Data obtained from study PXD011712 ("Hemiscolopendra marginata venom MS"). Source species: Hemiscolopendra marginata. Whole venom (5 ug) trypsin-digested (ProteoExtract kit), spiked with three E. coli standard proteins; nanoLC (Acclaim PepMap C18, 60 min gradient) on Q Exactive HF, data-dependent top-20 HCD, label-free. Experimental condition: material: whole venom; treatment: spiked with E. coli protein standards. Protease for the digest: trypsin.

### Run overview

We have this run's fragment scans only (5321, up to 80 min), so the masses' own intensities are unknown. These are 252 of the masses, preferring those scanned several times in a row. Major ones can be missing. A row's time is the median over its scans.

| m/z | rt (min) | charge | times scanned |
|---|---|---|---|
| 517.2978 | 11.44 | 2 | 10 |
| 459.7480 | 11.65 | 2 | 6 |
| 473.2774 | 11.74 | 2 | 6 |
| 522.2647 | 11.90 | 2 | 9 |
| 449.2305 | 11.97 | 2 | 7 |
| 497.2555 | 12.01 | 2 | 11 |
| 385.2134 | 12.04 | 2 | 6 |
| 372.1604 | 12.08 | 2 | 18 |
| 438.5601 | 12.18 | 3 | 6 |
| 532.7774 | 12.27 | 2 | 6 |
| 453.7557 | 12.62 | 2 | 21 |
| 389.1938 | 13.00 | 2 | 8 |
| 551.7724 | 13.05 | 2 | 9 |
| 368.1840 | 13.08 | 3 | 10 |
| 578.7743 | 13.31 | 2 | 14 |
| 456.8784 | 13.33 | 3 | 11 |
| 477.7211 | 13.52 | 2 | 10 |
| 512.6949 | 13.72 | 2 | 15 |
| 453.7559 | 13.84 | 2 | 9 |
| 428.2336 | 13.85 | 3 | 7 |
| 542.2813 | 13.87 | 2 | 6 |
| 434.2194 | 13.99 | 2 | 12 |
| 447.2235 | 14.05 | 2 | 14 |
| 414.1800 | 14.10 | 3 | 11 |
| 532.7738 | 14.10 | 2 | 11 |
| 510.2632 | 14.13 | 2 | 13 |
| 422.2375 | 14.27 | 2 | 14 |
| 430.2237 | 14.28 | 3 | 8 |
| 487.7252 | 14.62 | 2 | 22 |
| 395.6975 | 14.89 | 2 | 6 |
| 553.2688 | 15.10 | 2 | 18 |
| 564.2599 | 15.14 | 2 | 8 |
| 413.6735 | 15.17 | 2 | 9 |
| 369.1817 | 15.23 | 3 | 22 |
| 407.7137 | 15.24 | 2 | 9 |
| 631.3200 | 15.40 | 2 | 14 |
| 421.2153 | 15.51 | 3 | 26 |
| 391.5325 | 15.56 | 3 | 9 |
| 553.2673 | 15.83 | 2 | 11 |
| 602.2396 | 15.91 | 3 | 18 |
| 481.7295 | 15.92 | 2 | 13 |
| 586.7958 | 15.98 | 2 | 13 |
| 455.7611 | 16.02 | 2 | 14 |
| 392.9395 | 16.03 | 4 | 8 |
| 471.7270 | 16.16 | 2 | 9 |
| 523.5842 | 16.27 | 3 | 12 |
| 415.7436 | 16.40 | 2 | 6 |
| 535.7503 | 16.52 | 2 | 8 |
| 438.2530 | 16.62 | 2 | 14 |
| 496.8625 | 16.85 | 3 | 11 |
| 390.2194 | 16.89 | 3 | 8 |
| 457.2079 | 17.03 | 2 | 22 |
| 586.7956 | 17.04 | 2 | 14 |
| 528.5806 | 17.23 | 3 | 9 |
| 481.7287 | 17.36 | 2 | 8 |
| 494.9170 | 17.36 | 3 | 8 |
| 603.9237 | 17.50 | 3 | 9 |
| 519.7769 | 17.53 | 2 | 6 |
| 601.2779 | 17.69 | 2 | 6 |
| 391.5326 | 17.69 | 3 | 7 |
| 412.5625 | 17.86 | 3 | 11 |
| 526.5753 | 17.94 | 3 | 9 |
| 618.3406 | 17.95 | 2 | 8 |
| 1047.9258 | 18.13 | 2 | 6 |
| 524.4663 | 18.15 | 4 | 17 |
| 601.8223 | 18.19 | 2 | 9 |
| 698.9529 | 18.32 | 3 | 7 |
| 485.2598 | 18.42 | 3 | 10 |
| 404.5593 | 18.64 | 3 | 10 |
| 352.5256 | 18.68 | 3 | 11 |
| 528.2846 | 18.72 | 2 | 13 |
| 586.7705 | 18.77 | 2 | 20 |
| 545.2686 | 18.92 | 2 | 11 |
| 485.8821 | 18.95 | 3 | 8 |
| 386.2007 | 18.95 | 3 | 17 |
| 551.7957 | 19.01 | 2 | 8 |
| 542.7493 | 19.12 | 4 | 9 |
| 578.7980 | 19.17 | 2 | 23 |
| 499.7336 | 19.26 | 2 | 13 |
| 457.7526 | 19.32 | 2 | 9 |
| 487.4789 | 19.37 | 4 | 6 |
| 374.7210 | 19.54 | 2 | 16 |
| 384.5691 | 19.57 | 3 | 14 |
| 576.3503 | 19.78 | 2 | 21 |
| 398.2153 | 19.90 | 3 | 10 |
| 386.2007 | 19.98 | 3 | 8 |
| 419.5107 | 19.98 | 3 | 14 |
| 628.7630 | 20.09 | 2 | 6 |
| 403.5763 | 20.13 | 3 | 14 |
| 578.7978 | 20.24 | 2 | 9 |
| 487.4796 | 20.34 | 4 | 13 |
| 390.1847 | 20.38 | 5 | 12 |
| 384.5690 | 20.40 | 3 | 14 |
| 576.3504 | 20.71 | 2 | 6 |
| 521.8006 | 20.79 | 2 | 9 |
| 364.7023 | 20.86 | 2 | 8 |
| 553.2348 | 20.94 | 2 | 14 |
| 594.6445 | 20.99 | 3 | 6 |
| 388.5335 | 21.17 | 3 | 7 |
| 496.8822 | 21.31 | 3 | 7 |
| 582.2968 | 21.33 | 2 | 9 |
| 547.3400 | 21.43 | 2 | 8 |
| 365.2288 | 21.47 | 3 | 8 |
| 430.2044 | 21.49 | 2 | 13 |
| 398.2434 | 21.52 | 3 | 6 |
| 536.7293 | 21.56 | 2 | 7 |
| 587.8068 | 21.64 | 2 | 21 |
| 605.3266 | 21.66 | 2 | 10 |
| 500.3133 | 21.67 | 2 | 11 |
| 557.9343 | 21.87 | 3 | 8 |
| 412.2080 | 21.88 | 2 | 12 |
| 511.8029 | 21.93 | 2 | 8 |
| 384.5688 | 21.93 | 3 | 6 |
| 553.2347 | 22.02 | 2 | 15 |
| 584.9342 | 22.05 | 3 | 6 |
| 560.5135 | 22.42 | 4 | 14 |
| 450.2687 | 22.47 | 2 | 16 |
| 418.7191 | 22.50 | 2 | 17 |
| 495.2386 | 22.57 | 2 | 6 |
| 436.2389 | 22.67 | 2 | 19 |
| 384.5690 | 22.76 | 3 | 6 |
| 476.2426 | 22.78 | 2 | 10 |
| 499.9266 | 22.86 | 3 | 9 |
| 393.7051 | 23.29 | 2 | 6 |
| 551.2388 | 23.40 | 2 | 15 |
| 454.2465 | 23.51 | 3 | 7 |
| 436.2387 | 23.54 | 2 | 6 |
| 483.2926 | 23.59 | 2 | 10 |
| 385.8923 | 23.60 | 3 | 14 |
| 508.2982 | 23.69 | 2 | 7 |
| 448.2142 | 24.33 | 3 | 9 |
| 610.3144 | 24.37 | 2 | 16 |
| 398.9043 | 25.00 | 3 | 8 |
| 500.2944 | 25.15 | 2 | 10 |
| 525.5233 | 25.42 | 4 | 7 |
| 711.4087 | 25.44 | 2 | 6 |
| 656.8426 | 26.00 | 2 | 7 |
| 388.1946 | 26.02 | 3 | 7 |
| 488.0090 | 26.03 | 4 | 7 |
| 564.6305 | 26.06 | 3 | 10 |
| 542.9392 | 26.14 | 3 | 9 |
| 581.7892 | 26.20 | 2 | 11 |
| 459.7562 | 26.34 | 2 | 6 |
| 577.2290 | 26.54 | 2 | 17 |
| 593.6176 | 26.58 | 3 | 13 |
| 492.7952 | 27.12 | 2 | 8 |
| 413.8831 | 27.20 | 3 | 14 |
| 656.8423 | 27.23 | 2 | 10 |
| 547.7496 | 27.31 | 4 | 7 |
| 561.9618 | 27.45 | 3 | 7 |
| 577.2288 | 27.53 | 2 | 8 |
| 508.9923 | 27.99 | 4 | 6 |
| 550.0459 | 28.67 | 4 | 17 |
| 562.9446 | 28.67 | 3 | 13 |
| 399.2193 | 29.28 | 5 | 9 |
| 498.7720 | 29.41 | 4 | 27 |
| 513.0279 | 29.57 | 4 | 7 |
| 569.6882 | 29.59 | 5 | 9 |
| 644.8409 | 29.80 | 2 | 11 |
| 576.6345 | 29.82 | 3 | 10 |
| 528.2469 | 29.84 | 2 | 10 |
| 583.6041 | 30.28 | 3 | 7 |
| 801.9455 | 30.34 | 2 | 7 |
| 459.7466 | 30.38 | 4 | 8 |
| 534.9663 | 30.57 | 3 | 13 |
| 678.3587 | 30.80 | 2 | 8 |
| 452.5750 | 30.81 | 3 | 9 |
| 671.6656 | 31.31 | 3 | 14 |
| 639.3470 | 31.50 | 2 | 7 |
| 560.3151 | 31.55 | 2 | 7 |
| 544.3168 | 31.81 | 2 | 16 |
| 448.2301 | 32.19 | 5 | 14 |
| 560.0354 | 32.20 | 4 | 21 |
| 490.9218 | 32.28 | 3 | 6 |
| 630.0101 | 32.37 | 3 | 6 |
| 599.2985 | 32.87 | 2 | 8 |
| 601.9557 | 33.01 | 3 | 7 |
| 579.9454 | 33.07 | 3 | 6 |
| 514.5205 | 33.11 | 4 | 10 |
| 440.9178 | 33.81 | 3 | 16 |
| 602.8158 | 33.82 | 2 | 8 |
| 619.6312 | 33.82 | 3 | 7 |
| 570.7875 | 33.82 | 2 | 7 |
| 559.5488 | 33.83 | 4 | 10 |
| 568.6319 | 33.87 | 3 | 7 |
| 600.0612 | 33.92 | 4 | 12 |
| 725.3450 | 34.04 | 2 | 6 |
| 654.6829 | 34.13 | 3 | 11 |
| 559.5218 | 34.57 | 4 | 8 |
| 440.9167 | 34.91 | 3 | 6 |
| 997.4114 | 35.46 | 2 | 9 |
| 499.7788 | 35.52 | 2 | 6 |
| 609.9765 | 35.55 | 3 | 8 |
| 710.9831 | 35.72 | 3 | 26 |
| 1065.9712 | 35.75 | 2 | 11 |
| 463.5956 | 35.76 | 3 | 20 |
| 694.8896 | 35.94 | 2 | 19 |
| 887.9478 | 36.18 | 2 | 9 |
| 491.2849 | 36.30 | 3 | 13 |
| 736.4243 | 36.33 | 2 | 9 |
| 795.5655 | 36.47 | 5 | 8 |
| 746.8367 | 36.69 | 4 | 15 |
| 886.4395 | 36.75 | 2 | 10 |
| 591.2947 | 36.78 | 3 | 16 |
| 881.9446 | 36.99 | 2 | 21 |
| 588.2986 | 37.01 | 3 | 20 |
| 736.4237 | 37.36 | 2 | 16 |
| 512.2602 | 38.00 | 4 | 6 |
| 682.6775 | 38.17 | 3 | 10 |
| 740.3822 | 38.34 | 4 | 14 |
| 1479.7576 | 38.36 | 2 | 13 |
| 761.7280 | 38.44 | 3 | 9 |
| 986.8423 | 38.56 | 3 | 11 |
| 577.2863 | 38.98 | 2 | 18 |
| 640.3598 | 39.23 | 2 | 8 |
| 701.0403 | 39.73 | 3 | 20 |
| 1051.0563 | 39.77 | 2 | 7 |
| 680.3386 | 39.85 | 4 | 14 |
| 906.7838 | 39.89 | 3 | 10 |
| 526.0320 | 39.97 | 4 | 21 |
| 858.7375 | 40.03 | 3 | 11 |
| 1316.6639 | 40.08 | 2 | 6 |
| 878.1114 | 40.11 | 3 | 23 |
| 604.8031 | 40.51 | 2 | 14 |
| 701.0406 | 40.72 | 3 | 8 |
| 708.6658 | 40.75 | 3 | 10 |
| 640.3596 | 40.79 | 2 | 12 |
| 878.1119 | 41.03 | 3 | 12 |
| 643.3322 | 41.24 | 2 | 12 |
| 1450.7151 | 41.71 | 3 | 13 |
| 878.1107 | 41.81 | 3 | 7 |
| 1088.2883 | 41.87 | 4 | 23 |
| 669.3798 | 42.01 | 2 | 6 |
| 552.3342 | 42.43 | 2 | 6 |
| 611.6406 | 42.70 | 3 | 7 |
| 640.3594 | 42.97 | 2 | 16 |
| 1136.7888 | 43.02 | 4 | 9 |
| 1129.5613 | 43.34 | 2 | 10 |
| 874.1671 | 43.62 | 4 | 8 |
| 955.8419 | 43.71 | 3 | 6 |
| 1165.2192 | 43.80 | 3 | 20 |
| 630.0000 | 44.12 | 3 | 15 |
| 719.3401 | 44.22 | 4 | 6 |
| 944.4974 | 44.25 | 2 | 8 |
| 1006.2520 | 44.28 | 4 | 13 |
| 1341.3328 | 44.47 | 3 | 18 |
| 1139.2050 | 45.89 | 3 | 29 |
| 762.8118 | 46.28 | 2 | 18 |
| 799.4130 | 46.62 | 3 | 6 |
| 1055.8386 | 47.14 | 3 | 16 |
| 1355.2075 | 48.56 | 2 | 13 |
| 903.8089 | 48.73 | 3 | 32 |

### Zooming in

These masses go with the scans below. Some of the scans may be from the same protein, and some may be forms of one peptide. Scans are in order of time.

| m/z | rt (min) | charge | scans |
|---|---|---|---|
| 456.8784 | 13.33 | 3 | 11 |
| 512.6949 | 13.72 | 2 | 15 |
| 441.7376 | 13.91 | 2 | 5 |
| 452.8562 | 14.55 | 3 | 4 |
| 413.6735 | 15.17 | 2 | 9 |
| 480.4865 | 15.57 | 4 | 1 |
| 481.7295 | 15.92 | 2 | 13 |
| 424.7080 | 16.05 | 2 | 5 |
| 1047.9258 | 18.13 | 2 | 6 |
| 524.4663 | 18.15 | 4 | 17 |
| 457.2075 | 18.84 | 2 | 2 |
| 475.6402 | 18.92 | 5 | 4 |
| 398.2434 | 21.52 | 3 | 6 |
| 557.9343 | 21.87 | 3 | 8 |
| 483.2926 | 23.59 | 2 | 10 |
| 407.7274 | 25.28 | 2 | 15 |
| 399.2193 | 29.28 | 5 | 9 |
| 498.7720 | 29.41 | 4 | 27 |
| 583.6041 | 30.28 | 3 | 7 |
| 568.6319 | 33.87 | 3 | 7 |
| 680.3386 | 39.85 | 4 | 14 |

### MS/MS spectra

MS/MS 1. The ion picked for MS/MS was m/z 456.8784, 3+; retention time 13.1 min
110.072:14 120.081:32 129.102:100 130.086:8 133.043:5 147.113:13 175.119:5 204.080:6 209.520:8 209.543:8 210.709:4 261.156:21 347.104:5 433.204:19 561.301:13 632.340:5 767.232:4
Best match: KC(+57.02)ADDFAKGDGGK
How sure: 0.90
From: SLPTX15 (A0A646QEE0, Hemiscolopendra marginata)
Matched peaks: 129.102 [y1-H2O], 120.081 [immonium F], 261.156 [y3], 433.204 [y5], 147.113 [y1], 561.301 [y6], 130.086 [y1-NH3], 133.043 [immonium C(cam)], 632.340 [y7], 347.104 [internal C(+57.02)AD]

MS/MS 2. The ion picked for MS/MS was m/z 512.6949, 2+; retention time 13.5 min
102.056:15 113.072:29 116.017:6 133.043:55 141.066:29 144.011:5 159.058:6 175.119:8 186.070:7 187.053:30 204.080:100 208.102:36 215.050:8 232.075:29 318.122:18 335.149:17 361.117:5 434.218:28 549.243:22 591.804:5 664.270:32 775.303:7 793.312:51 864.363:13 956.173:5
Best match: C(+57.02)AEDDVC(+57.02)R
How sure: 0.99
From: SLPTX11 (A0A646QDL6, Hemiscolopendra marginata)
Matched peaks: 204.080 [a2], 133.043 [a1], 793.312 [y6], 664.270 [y5], 232.075 [b2], 434.218 [y3], 549.243 [y4], 318.122 [y2-NH3], 335.149 [y2], 102.056 [immonium E], 864.363 [y7], 175.119 [y1], 775.303 [y6-H2O], 361.117 [b3]

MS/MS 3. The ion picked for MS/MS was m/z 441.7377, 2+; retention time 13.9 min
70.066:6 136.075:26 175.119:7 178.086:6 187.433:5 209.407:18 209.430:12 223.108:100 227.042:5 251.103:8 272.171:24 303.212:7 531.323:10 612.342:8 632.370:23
Best match: SYTIDRK
How sure: 0.90
From: Venom protein (A0A646QEX9, Hemiscolopendra marginata)
Matched peaks: 223.108 [a2], 136.075 [immonium Y], 632.370 [y5], 531.323 [y4], 251.103 [b2], 303.212 [y2]

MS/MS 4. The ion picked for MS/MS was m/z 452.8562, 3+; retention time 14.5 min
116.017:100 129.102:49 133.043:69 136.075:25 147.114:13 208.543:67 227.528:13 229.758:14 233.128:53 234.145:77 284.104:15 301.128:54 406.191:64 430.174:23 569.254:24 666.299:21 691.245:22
Best match: YHETC(+57.02)PYGDSK
How sure: 0.99
From: Venom protein (A0A646QEX9, Hemiscolopendra marginata)
Matched peaks: 234.145 [y2], 133.043 [immonium C(cam)], 406.191 [y4], 301.128 [b2], 129.102 [y1-H2O], 136.075 [immonium Y], 569.254 [y5], 430.174 [b3], 691.245 [b5], 666.299 [y6], 147.114 [y1]

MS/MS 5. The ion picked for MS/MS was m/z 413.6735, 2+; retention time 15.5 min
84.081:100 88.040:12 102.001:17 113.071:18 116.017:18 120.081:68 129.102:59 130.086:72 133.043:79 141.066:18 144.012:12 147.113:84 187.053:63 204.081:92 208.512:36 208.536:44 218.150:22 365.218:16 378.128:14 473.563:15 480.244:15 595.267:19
Best match: C(+57.02)ADDFAK
How sure: 0.99
From: SLPTX15 (A0A646QEE0, Hemiscolopendra marginata)
Matched peaks: 84.081 [immonium K-NH3], 204.081 [a2], 147.113 [y1], 133.043 [a1], 130.086 [y1-NH3], 120.081 [immonium F], 129.102 [y1-H2O], 218.150 [y2], 595.267 [y5], 365.218 [y3], 480.244 [y4], 378.128 [internal DDF], 88.040 [immonium D]

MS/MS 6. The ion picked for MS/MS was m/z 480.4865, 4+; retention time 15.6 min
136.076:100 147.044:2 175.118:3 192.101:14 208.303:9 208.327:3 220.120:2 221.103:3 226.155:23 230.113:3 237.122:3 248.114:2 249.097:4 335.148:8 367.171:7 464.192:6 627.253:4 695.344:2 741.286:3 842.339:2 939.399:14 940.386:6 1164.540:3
Best match: YTQHPKPKPTNYEC(+57.02)R
How sure: 0.99
From: SLPTX15 (A0A646QEE0, Hemiscolopendra marginata)
Matched peaks: 136.076 [immonium Y], 226.155 [internal PK], 939.399 [y7], 335.148 [y2], 367.171 [internal TQH], 464.192 [y3], 627.253 [y4], 1164.540 [y9], 230.113 [internal TQ], 237.122 [a2], 175.118 [y1], 741.286 [y5], 695.344 [y11++], 842.339 [y6]

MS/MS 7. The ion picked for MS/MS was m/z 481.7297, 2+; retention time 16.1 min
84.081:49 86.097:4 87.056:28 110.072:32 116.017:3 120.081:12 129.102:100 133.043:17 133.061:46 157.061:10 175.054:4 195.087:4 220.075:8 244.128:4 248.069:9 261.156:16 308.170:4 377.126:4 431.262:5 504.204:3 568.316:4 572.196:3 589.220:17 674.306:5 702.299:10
Best match: C(+57.02)SFHGIKN
How sure: 0.99
From: Venom protein (A0A646QDJ2, Hemiscolopendra marginata)
Matched peaks: 84.081 [immonium K-NH3], 133.061 [y1], 110.072 [immonium H], 87.056 [immonium N], 589.220 [b5], 133.043 [a1], 261.156 [y2], 120.081 [immonium F], 702.299 [b6], 248.069 [b2], 220.075 [a2], 674.306 [a6], 431.262 [y4], 86.097 [immonium L/I], 195.087 [internal HG], 377.126 [b3-H2O], 308.170 [internal HGI], 244.128 [y2-NH3], 568.316 [y5]

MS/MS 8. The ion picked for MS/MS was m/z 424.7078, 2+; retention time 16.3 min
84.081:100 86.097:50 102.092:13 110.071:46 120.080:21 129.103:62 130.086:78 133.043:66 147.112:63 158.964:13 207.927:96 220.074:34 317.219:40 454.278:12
Relative to scan 7, this peptide measures about 114.04 Da lighter. Shifted by that mass: that scan's y2 to 147.112 (y1 here), y4 to 317.219 (y3 here), y5 to 454.278 (y4 here).
Best match: C(+57.02)SFHGIK
How sure: 0.95
From: Venom protein (A0A646QDJ2, Hemiscolopendra marginata)
Matched peaks: 84.081 [immonium K-NH3], 130.086 [y1-NH3], 133.043 [a1], 147.112 [y1], 129.103 [y1-H2O], 86.097 [immonium L/I], 110.071 [immonium H], 317.219 [y3], 220.074 [a2], 120.080 [immonium F], 454.278 [y4]

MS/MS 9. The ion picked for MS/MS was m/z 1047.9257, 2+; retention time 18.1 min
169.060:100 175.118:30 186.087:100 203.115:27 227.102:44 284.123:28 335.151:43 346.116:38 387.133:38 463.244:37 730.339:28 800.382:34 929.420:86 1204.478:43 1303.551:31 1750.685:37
Best match: GQC(+57.02)PEGYVC(+57.02)DEAHEKC(+57.02)R
How sure: 0.99
From: SLPTX4 (A0A646QE39, Hemiscolopendra marginata)
Matched peaks: 169.060 [b2-NH3], 186.087 [b2], 929.420 [y7], 227.102 [internal PE], 1204.478 [y9], 335.151 [y2], 387.133 [internal C(+57.02)PE], 346.116 [b3], 463.244 [y3], 800.382 [y6], 1303.551 [y10], 175.118 [y1], 284.123 [internal PEG]

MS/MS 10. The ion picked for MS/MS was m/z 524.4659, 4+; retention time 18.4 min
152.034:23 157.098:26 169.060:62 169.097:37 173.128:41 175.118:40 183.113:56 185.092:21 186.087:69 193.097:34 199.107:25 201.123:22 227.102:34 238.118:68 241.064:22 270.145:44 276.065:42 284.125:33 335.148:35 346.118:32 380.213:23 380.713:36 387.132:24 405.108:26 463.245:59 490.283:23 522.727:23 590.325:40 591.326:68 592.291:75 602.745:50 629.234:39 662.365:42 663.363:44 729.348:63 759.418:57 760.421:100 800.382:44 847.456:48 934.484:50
Same neutral mass as scan 9, at another charge and at about the same time. Shared peaks include scan 9's b2, b3, y1, y2, y3 and y6.
Best match: GQC(+57.02)PEGYVC(+57.02)DEAHEKC(+57.02)R
How sure: 0.99
From: SLPTX4 (A0A646QE39, Hemiscolopendra marginata)
Matched peaks: 592.291 [y4], 186.087 [b2], 729.348 [y5], 169.060 [b2-NH3], 463.245 [y3], 602.745 [y9++], 800.382 [y6], 175.118 [y1], 629.234 [b6], 335.148 [y2], 284.125 [internal PEG], 346.118 [b3], 405.108 [internal C(+57.02)DE], 387.132 [internal C(+57.02)PE], 522.727 [y8++]

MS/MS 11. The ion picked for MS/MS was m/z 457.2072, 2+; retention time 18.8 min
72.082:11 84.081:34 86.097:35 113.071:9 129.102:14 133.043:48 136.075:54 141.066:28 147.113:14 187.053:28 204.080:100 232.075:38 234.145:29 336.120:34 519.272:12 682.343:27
Best match: C(+57.02)AYGDISK
How sure: 0.99
From: Venom protein (A0A646QF75, Hemiscolopendra marginata)
Matched peaks: 204.080 [a2], 136.075 [immonium Y], 133.043 [a1], 232.075 [b2], 86.097 [immonium L/I], 84.081 [immonium K-NH3], 336.120 [internal YGD], 234.145 [y2], 682.343 [y6], 147.113 [y1], 129.102 [y1-H2O], 519.272 [y5]

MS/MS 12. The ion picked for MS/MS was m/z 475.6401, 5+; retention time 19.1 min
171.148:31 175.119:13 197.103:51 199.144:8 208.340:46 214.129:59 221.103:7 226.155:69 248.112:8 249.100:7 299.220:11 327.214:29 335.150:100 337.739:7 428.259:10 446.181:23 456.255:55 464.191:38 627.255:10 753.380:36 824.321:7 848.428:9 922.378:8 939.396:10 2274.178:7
Compared with scan 6, the neutral mass is about 455.25 Da heavier. Shared peaks include scan 6's y1, y2, y3, y4 and y7.
Best match: GRIEYTQHPKPKPTNYEC(+57.02)R
How sure: 0.99
From: SLPTX15 (A0A646QEE0, Hemiscolopendra marginata)
Matched peaks: 335.150 [y2], 226.155 [internal PK], 214.129 [b2], 456.255 [b4], 197.103 [b2-NH3], 464.191 [y3], 327.214 [b3], 446.181 [y3-H2O], 175.119 [y1], 299.220 [a3], 627.255 [y4], 428.259 [a4], 939.396 [y7], 848.428 [b7], 922.378 [y7-NH3]

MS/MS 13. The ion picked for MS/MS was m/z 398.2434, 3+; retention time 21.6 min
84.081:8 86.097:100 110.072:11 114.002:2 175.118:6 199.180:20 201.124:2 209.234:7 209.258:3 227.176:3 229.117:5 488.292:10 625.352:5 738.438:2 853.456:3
Best match: LILDLHNKAR
How sure: 0.99
From: Cysteine-rich venom protein (A0A646QI21, Hemiscolopendra marginata)
Matched peaks: 86.097 [immonium L/I], 199.180 [a2], 110.072 [immonium H], 488.292 [y4], 84.081 [immonium K-NH3], 175.118 [y1], 625.352 [y5], 229.117 [internal LD], 227.176 [b2], 853.456 [y7], 201.124 [internal LD-CO], 738.438 [y6]

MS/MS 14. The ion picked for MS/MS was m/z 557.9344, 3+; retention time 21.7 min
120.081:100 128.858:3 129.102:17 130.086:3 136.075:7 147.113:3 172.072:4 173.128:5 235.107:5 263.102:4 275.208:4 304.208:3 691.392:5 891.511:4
Best match: FDNGESMTVDSTIKK
How sure: 0.90
From: Venom protein (A0A646QF75, Hemiscolopendra marginata)
Matched peaks: 120.081 [immonium F], 129.102 [y1-H2O], 691.392 [y6], 235.107 [a2], 891.511 [y8], 263.102 [b2], 275.208 [y2], 172.072 [internal NG], 130.086 [y1-NH3], 147.113 [y1]

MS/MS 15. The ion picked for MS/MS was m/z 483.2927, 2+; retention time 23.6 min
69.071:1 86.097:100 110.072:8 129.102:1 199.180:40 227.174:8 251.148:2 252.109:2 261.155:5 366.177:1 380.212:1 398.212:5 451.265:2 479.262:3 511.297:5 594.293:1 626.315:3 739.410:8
Compared with scan 13, the neutral mass is about 227.14 Da lighter. Shared peaks include that scan's b2. Shifted by that mass: that scan's y4 to 261.155 (y2 here), y5 to 398.212 (y3 here), y6 to 511.297 (y4 here), y7 to 626.315 (y5 here).
Best match: LILDLHNK
How sure: 0.99
From: Cysteine-rich venom protein (A0A646QI21, Hemiscolopendra marginata)
Matched peaks: 86.097 [immonium L/I], 199.180 [a2], 110.072 [immonium H], 739.410 [y6], 227.174 [b2], 398.212 [y3], 261.155 [y2], 511.297 [y4], 479.262 [internal LDLH], 626.315 [y5], 252.109 [internal HN], 251.148 [internal LH], 366.177 [internal DLH], 129.102 [y1-H2O]

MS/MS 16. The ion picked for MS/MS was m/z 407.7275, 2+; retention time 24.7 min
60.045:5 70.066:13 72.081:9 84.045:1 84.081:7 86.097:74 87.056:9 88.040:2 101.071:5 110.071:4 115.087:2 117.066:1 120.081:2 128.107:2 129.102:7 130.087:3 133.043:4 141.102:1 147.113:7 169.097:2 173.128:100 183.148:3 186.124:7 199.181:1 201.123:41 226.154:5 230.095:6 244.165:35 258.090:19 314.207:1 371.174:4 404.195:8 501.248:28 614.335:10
Best match: SLLPC(+57.02)PK
How sure: 0.99
From: SLPTX4 (A0A646QE39, Hemiscolopendra marginata)
Matched peaks: 173.128 [a2], 86.097 [immonium L/I], 201.123 [b2], 244.165 [y2], 501.248 [y4], 258.090 [internal PC(+57.02)], 70.066 [immonium P], 614.335 [y5], 404.195 [y3], 147.113 [y1], 84.081 [immonium K-NH3], 129.102 [y1-H2O], 230.095 [internal PC(+57.02)-CO], 60.045 [a1], 226.154 [y2-H2O], 371.174 [internal LPC(+57.02)], 133.043 [immonium C(cam)], 130.087 [y1-NH3], 314.207 [b3]

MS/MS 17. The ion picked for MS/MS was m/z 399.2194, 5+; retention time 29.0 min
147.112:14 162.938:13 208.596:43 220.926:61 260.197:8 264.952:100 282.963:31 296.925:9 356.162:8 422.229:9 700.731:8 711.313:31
Best match: RQHSSDVIVNKFTGYLK
How sure: 0.90
From: Venom protein (A0A646QDJ2, Hemiscolopendra marginata)
Matched peaks: 711.313 [b6], 147.112 [y1], 422.229 [b3], 260.197 [y2], 356.162 [b6++]

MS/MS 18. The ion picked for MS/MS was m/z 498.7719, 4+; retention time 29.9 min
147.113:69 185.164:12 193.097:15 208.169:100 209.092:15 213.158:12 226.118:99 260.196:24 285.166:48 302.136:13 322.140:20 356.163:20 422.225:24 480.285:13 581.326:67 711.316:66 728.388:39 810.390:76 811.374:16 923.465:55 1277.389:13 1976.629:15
Same neutral mass as scan 17, at another charge. Recurring here: scan 17's b3, b6, b6++, y1 and y2.
Best match: RQHSSDVIVNKFTGYLK
How sure: 0.99
From: Venom protein (A0A646QDJ2, Hemiscolopendra marginata)
Matched peaks: 810.390 [b7], 147.113 [y1], 581.326 [y5], 711.316 [b6], 923.465 [b8], 285.166 [b2], 728.388 [y6], 422.225 [b3], 260.196 [y2], 322.140 [internal TGY], 356.163 [b6++], 480.285 [y4], 302.136 [internal SDV], 213.158 [internal VI], 185.164 [internal VI-CO]

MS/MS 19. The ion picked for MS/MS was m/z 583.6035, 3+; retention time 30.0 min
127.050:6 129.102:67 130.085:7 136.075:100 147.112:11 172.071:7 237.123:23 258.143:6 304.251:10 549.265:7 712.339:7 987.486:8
Best match: NGYTYYKFYC(+57.02)IEK
How sure: 0.90
From: SLPTX11 (A0A646QDL6, Hemiscolopendra marginata)
Matched peaks: 136.075 [immonium Y], 129.102 [y1-H2O], 147.112 [y1], 987.486 [y7], 549.265 [y4], 130.085 [y1-NH3], 712.339 [y5], 172.071 [b2], 258.143 [y2-H2O]

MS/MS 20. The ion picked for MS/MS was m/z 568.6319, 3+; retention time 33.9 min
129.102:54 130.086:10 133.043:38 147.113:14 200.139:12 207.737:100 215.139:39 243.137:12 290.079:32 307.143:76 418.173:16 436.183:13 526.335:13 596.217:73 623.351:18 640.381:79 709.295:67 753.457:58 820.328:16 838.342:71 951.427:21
Best match: NKIGINILEIC(+57.02)EC(+57.02)K
How sure: 0.99
From: SLPTX11 (A0A646QDL6, Hemiscolopendra marginata)
Matched peaks: 640.381 [b6], 307.143 [y2], 596.217 [y4], 838.342 [y6], 709.295 [y5], 753.457 [b7], 129.102 [y1-H2O], 133.043 [immonium C(cam)], 290.079 [internal C(+57.02)E], 951.427 [y7], 623.351 [b6-NH3], 418.173 [y3-H2O], 820.328 [y6-H2O], 147.113 [y1], 436.183 [y3], 526.335 [b5], 130.086 [y1-NH3]

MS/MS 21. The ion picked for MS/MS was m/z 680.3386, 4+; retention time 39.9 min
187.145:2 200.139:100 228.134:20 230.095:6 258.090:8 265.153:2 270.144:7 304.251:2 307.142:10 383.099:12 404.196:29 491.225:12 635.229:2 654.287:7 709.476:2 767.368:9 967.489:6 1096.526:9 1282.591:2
Best match: NIVSTIDHYKQHWETVLYSPC(+57.02)K
How sure: 0.90
From: SLPTX11 (A0A646QDL6, Hemiscolopendra marginata)
Matched peaks: 200.139 [a2], 404.196 [y3], 228.134 [b2], 491.225 [y4], 307.142 [y2], 1096.526 [y9], 767.368 [y6], 258.090 [internal PC(+57.02)], 654.287 [y5], 967.489 [y8], 230.095 [internal PC(+57.02)-CO], 1282.591 [y10]

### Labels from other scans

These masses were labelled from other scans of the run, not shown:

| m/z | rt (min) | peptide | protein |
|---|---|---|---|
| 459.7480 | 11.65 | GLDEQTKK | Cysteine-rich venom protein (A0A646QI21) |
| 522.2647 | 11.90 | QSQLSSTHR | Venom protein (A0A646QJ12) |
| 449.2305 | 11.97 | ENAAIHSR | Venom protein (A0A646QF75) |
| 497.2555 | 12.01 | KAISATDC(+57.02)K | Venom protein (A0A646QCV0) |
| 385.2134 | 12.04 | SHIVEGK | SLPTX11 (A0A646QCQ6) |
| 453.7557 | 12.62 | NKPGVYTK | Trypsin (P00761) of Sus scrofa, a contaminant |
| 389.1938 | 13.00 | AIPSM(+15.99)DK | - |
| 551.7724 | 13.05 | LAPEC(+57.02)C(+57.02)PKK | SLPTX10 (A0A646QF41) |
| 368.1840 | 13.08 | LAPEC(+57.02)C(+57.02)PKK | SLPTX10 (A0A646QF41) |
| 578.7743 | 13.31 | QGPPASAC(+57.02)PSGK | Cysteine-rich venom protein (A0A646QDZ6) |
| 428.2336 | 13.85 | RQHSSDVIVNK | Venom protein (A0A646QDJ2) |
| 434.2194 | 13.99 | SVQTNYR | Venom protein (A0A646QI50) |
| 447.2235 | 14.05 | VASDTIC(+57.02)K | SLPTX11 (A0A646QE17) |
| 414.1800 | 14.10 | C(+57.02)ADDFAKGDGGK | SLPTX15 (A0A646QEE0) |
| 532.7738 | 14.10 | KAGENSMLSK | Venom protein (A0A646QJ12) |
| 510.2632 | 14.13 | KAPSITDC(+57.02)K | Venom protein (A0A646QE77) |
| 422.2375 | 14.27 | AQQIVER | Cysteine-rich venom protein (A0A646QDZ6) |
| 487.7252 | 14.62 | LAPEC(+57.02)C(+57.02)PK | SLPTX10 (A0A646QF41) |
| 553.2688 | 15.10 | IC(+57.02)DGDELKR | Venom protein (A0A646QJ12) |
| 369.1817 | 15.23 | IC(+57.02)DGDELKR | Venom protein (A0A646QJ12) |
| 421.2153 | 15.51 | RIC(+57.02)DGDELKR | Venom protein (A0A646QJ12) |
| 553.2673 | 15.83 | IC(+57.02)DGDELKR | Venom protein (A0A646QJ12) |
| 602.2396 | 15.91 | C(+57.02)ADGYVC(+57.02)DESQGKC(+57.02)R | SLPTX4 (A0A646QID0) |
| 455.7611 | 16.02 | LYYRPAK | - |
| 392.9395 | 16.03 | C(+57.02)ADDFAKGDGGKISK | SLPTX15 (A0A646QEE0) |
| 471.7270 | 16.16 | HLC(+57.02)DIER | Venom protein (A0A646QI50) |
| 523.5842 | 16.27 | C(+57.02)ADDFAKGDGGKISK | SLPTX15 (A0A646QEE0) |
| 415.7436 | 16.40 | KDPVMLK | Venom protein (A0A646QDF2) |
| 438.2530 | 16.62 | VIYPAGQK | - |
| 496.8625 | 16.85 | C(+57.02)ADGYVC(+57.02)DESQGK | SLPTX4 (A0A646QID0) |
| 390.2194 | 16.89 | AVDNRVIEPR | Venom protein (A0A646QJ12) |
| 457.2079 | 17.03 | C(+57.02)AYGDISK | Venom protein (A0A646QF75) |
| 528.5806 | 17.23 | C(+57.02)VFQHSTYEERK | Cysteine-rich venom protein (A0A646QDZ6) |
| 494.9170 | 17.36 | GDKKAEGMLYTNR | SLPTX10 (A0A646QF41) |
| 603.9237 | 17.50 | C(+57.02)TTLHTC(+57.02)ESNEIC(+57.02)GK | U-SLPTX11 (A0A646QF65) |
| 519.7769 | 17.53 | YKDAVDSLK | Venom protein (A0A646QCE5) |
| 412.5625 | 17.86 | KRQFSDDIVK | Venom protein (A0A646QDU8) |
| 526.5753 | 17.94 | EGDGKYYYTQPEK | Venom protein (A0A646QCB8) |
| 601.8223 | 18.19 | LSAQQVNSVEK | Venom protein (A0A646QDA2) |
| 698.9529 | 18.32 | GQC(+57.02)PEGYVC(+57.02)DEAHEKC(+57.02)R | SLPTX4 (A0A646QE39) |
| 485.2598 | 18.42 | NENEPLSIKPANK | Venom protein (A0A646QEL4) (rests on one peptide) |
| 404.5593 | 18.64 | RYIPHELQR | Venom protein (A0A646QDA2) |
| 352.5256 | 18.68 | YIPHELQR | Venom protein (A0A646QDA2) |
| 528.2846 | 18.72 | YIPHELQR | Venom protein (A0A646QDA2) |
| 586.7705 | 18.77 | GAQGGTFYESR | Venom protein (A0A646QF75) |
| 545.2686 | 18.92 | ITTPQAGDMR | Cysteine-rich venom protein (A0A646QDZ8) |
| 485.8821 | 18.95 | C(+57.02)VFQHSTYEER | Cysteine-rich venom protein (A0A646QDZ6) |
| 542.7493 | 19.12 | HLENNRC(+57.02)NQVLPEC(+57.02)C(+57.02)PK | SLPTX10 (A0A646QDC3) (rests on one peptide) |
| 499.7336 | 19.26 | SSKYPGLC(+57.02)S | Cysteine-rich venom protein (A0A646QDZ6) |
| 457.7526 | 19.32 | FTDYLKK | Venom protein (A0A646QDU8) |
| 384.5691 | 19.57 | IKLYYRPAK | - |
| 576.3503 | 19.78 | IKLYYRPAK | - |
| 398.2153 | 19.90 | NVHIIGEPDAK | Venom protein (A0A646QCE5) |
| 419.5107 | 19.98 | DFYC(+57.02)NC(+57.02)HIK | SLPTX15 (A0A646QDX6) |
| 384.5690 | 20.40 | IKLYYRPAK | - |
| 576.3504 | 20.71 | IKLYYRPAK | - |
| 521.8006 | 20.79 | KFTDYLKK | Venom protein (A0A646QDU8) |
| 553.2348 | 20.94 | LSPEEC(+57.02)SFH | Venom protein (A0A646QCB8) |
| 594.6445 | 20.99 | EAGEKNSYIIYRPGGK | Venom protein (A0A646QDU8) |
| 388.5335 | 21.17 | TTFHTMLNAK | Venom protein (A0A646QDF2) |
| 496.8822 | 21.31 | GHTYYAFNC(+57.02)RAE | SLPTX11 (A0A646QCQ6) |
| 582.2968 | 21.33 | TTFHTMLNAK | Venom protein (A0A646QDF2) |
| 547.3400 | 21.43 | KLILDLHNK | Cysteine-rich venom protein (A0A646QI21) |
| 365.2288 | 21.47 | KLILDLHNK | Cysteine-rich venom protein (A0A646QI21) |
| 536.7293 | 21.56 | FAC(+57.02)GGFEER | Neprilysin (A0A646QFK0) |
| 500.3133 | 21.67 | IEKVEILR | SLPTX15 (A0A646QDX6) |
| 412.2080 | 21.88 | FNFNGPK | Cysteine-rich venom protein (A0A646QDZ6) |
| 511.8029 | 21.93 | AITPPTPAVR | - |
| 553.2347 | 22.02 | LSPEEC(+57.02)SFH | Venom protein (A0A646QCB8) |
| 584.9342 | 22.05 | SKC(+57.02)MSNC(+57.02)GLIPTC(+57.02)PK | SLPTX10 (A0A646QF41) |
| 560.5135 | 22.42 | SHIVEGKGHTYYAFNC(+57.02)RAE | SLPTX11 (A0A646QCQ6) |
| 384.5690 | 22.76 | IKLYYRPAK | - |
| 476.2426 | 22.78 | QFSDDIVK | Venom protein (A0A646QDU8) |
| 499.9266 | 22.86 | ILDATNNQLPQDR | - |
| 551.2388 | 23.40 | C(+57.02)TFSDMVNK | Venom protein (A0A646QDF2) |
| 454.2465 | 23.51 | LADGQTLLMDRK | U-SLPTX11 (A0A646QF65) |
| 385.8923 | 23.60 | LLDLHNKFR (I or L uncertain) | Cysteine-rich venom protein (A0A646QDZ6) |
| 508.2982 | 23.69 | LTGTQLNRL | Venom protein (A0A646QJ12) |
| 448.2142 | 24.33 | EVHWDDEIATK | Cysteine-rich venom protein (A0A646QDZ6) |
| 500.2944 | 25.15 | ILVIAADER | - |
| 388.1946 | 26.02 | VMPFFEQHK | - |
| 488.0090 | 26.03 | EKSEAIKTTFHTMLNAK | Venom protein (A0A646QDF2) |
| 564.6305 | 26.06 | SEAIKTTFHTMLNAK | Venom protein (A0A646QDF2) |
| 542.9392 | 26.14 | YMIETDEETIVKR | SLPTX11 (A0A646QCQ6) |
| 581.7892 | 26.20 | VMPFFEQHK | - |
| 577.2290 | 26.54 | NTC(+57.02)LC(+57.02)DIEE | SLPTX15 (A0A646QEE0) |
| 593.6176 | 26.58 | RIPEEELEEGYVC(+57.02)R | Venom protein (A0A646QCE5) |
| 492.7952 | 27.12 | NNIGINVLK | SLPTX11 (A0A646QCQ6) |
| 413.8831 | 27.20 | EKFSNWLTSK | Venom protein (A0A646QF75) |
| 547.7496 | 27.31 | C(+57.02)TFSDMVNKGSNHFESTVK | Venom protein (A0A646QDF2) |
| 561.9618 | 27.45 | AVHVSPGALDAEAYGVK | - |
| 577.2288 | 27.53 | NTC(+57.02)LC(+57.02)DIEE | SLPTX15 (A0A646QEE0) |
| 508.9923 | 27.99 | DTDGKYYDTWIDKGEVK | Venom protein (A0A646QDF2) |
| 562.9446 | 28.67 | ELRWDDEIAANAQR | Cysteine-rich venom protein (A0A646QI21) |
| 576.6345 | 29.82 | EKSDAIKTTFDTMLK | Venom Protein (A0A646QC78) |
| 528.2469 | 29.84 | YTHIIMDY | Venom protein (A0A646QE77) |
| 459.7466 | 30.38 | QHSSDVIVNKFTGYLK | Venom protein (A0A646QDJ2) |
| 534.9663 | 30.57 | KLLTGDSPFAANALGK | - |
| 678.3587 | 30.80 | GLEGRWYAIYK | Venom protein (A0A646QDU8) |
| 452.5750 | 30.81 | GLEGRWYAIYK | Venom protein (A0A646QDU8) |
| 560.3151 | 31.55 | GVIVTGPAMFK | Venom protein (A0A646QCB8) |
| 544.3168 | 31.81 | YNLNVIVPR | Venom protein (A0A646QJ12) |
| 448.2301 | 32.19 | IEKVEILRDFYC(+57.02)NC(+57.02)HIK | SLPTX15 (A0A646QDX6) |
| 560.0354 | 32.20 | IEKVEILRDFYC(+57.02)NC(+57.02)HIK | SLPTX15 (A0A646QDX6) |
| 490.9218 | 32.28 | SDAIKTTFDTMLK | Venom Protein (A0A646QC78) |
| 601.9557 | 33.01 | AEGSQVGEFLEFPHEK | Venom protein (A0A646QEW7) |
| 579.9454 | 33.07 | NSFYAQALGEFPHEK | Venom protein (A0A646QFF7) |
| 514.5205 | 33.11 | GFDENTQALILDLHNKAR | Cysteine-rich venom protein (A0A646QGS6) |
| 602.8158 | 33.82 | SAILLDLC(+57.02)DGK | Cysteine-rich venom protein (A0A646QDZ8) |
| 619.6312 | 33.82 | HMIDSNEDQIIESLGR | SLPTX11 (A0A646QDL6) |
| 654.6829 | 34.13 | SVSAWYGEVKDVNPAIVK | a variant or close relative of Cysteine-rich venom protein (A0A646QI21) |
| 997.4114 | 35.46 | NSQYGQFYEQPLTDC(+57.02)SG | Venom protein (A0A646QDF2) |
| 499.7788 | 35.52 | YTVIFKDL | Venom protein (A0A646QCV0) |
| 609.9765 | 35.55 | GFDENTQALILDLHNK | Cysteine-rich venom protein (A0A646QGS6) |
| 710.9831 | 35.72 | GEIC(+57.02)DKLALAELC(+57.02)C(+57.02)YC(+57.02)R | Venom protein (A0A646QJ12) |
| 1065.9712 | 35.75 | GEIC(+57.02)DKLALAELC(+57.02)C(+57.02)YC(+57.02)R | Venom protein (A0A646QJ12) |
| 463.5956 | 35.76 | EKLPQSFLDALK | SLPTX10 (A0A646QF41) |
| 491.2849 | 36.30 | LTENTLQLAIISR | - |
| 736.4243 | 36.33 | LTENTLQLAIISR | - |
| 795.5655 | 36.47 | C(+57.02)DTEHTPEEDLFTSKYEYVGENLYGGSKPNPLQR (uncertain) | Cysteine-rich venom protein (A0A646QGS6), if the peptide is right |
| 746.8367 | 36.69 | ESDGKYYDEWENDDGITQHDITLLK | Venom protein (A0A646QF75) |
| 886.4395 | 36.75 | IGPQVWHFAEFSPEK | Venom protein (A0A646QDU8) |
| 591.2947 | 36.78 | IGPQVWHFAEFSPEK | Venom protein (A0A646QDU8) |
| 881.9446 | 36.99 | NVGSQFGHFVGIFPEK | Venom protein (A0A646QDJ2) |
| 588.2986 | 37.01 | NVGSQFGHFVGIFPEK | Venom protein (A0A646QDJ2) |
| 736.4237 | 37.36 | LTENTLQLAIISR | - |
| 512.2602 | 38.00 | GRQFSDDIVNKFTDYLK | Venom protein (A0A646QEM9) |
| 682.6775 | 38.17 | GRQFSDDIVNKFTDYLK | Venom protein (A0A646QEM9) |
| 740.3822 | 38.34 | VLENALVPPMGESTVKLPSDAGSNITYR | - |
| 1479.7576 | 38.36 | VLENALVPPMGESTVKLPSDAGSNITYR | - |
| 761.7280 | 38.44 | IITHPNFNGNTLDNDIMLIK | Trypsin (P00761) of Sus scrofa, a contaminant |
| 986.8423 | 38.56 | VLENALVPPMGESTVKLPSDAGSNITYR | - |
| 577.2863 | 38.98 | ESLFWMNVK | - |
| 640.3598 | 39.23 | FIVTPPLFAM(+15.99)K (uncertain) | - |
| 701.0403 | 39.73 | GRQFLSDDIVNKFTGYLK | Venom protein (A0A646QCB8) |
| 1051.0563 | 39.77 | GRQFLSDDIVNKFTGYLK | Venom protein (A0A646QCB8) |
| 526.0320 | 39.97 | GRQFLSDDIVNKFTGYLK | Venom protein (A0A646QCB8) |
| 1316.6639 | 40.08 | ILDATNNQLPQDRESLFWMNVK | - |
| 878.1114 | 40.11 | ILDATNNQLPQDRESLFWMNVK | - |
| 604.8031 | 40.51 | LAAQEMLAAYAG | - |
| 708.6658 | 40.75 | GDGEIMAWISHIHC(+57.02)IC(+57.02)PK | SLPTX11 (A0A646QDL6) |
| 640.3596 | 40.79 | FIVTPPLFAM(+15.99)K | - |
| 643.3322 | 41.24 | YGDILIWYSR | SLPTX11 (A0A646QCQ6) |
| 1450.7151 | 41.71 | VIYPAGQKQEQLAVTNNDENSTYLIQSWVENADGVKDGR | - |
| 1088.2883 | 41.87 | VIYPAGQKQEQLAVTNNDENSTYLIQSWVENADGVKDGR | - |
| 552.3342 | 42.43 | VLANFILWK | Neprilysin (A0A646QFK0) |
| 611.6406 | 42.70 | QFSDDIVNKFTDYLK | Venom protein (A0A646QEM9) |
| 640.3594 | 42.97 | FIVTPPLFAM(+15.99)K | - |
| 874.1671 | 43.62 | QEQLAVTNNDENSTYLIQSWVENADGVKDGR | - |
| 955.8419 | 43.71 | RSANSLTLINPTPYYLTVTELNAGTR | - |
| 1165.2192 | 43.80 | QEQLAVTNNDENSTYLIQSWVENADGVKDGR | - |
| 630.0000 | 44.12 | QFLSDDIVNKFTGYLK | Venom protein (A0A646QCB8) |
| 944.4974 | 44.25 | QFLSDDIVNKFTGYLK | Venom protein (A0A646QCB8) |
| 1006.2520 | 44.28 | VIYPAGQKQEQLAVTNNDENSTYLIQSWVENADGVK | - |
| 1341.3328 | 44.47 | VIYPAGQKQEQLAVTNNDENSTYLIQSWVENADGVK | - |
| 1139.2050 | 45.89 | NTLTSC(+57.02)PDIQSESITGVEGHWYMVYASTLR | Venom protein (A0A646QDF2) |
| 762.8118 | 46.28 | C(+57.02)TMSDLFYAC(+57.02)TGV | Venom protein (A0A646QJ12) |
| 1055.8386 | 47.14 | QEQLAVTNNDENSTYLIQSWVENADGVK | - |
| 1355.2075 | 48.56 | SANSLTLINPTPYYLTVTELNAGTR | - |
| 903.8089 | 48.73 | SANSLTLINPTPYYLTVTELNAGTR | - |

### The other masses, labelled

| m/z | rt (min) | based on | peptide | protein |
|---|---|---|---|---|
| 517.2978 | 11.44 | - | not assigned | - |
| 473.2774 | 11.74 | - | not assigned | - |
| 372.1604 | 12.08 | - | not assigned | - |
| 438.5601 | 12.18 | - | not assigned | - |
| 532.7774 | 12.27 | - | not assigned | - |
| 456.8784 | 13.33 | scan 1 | KC(+57.02)ADDFAKGDGGK | SLPTX15 (A0A646QEE0) |
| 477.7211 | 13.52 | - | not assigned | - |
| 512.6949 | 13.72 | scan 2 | C(+57.02)AEDDVC(+57.02)R | SLPTX11 (A0A646QDL6) |
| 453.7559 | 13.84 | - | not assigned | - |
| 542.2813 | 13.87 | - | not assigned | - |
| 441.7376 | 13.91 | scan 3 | SYTIDRK | Venom protein (A0A646QEX9) |
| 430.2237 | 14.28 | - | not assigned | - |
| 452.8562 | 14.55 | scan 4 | YHETC(+57.02)PYGDSK | Venom protein (A0A646QEX9) |
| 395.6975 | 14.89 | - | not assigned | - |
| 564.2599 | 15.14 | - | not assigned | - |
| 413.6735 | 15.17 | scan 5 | C(+57.02)ADDFAK | SLPTX15 (A0A646QEE0) |
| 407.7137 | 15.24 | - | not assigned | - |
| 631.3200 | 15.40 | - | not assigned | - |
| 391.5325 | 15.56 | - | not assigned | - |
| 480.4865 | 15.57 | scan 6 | YTQHPKPKPTNYEC(+57.02)R | SLPTX15 (A0A646QEE0) |
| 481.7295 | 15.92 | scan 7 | C(+57.02)SFHGIKN | Venom protein (A0A646QDJ2) |
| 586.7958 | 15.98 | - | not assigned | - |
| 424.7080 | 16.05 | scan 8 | C(+57.02)SFHGIK | Venom protein (A0A646QDJ2) |
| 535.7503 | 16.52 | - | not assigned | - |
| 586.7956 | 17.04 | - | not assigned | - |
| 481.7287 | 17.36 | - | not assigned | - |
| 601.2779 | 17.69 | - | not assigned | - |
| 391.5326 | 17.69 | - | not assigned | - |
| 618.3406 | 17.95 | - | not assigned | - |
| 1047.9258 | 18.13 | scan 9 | GQC(+57.02)PEGYVC(+57.02)DEAHEKC(+57.02)R | SLPTX4 (A0A646QE39) |
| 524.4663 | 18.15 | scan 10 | GQC(+57.02)PEGYVC(+57.02)DEAHEKC(+57.02)R | SLPTX4 (A0A646QE39) |
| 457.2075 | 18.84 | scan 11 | C(+57.02)AYGDISK | Venom protein (A0A646QF75) |
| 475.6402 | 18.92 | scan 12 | GRIEYTQHPKPKPTNYEC(+57.02)R | SLPTX15 (A0A646QEE0) |
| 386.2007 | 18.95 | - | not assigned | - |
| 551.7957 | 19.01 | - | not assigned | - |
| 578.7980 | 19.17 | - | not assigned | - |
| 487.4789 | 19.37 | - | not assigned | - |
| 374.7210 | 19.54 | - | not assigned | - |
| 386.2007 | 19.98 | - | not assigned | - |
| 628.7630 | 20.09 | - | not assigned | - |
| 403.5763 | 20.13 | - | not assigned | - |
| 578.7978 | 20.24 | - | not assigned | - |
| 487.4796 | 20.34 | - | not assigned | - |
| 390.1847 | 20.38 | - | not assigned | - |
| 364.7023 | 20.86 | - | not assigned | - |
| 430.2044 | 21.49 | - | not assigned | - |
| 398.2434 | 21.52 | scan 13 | LILDLHNKAR | Cysteine-rich venom protein (A0A646QI21) |
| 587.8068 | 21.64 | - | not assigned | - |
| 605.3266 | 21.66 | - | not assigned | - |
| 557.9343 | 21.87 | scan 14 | FDNGESMTVDSTIKK | Venom protein (A0A646QF75) |
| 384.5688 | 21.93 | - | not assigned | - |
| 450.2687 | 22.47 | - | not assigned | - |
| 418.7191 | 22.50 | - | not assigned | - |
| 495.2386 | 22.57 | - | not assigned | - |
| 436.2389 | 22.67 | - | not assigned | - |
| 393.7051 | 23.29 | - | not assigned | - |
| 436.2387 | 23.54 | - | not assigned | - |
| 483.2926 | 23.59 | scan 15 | LILDLHNK | Cysteine-rich venom protein (A0A646QI21) |
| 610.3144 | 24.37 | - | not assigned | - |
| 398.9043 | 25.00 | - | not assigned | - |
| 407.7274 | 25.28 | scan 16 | SLLPC(+57.02)PK | SLPTX4 (A0A646QE39) |
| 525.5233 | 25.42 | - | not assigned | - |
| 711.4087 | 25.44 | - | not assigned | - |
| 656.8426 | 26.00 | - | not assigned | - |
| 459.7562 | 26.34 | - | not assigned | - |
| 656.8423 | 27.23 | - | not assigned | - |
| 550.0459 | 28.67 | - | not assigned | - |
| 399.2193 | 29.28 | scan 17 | RQHSSDVIVNKFTGYLK | Venom protein (A0A646QDJ2) |
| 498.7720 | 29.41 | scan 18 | RQHSSDVIVNKFTGYLK | Venom protein (A0A646QDJ2) |
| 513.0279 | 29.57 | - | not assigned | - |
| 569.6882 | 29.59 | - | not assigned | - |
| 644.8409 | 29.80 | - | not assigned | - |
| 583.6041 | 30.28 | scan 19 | NGYTYYKFYC(+57.02)IEK | SLPTX11 (A0A646QDL6) |
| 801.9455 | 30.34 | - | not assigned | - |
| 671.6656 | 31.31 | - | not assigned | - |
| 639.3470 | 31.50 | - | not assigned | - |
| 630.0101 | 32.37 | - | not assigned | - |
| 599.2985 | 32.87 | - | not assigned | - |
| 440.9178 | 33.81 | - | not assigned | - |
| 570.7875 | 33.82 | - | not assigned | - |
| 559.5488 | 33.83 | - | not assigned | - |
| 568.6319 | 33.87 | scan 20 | NKIGINILEIC(+57.02)EC(+57.02)K | SLPTX11 (A0A646QDL6) |
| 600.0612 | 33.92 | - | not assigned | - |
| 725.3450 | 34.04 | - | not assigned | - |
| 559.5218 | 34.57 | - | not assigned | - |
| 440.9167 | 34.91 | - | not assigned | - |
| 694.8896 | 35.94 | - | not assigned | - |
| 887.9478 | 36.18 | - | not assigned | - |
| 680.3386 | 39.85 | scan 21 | NIVSTIDHYKQHWETVLYSPC(+57.02)K | SLPTX11 (A0A646QDL6) |
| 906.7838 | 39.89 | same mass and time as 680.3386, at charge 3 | NIVSTIDHYKQHWETVLYSPC(+57.02)K | SLPTX11 (A0A646QDL6) |
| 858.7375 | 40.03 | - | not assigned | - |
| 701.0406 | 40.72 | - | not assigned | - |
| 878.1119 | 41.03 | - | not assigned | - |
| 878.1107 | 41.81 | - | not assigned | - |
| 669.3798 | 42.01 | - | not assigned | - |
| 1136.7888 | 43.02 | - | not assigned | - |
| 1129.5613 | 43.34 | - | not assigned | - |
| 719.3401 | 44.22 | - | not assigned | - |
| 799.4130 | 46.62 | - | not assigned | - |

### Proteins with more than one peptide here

- Scans 1, 5, 6 and 12: 4 peptides of SLPTX15 (A0A646QEE0, Hemiscolopendra marginata). These scans cover residues 24-42 and 44-56 of its 74 residues.
- Scans 2, 19, 20 and 21: 4 peptides of SLPTX11 (A0A646QDL6, Hemiscolopendra marginata). These scans cover residues 62-75, 150-171, 176-183 and 221-233 of its 233 residues.
- Scans 3 and 4: 2 peptides of Venom protein (A0A646QEX9, Hemiscolopendra marginata). These scans cover residues 91-97 and 181-191 of its 527 residues.
- Scans 7, 8, 17 and 18: 3 peptides of Venom protein (A0A646QDJ2, Hemiscolopendra marginata). These scans cover residues 142-158 and 175-182 of its 182 residues.
- Scans 9, 10 and 16: 2 peptides of SLPTX4 (A0A646QE39, Hemiscolopendra marginata). These scans cover residues 38-61 of its 65 residues.
- Scans 11 and 14: 2 peptides of Venom protein (A0A646QF75, Hemiscolopendra marginata). These scans cover residues 50-57 and 70-84 of its 171 residues.
- Scans 13 and 15: 2 peptides of Cysteine-rich venom protein (A0A646QI21, Hemiscolopendra marginata). These scans cover residues 38-47 of its 212 residues.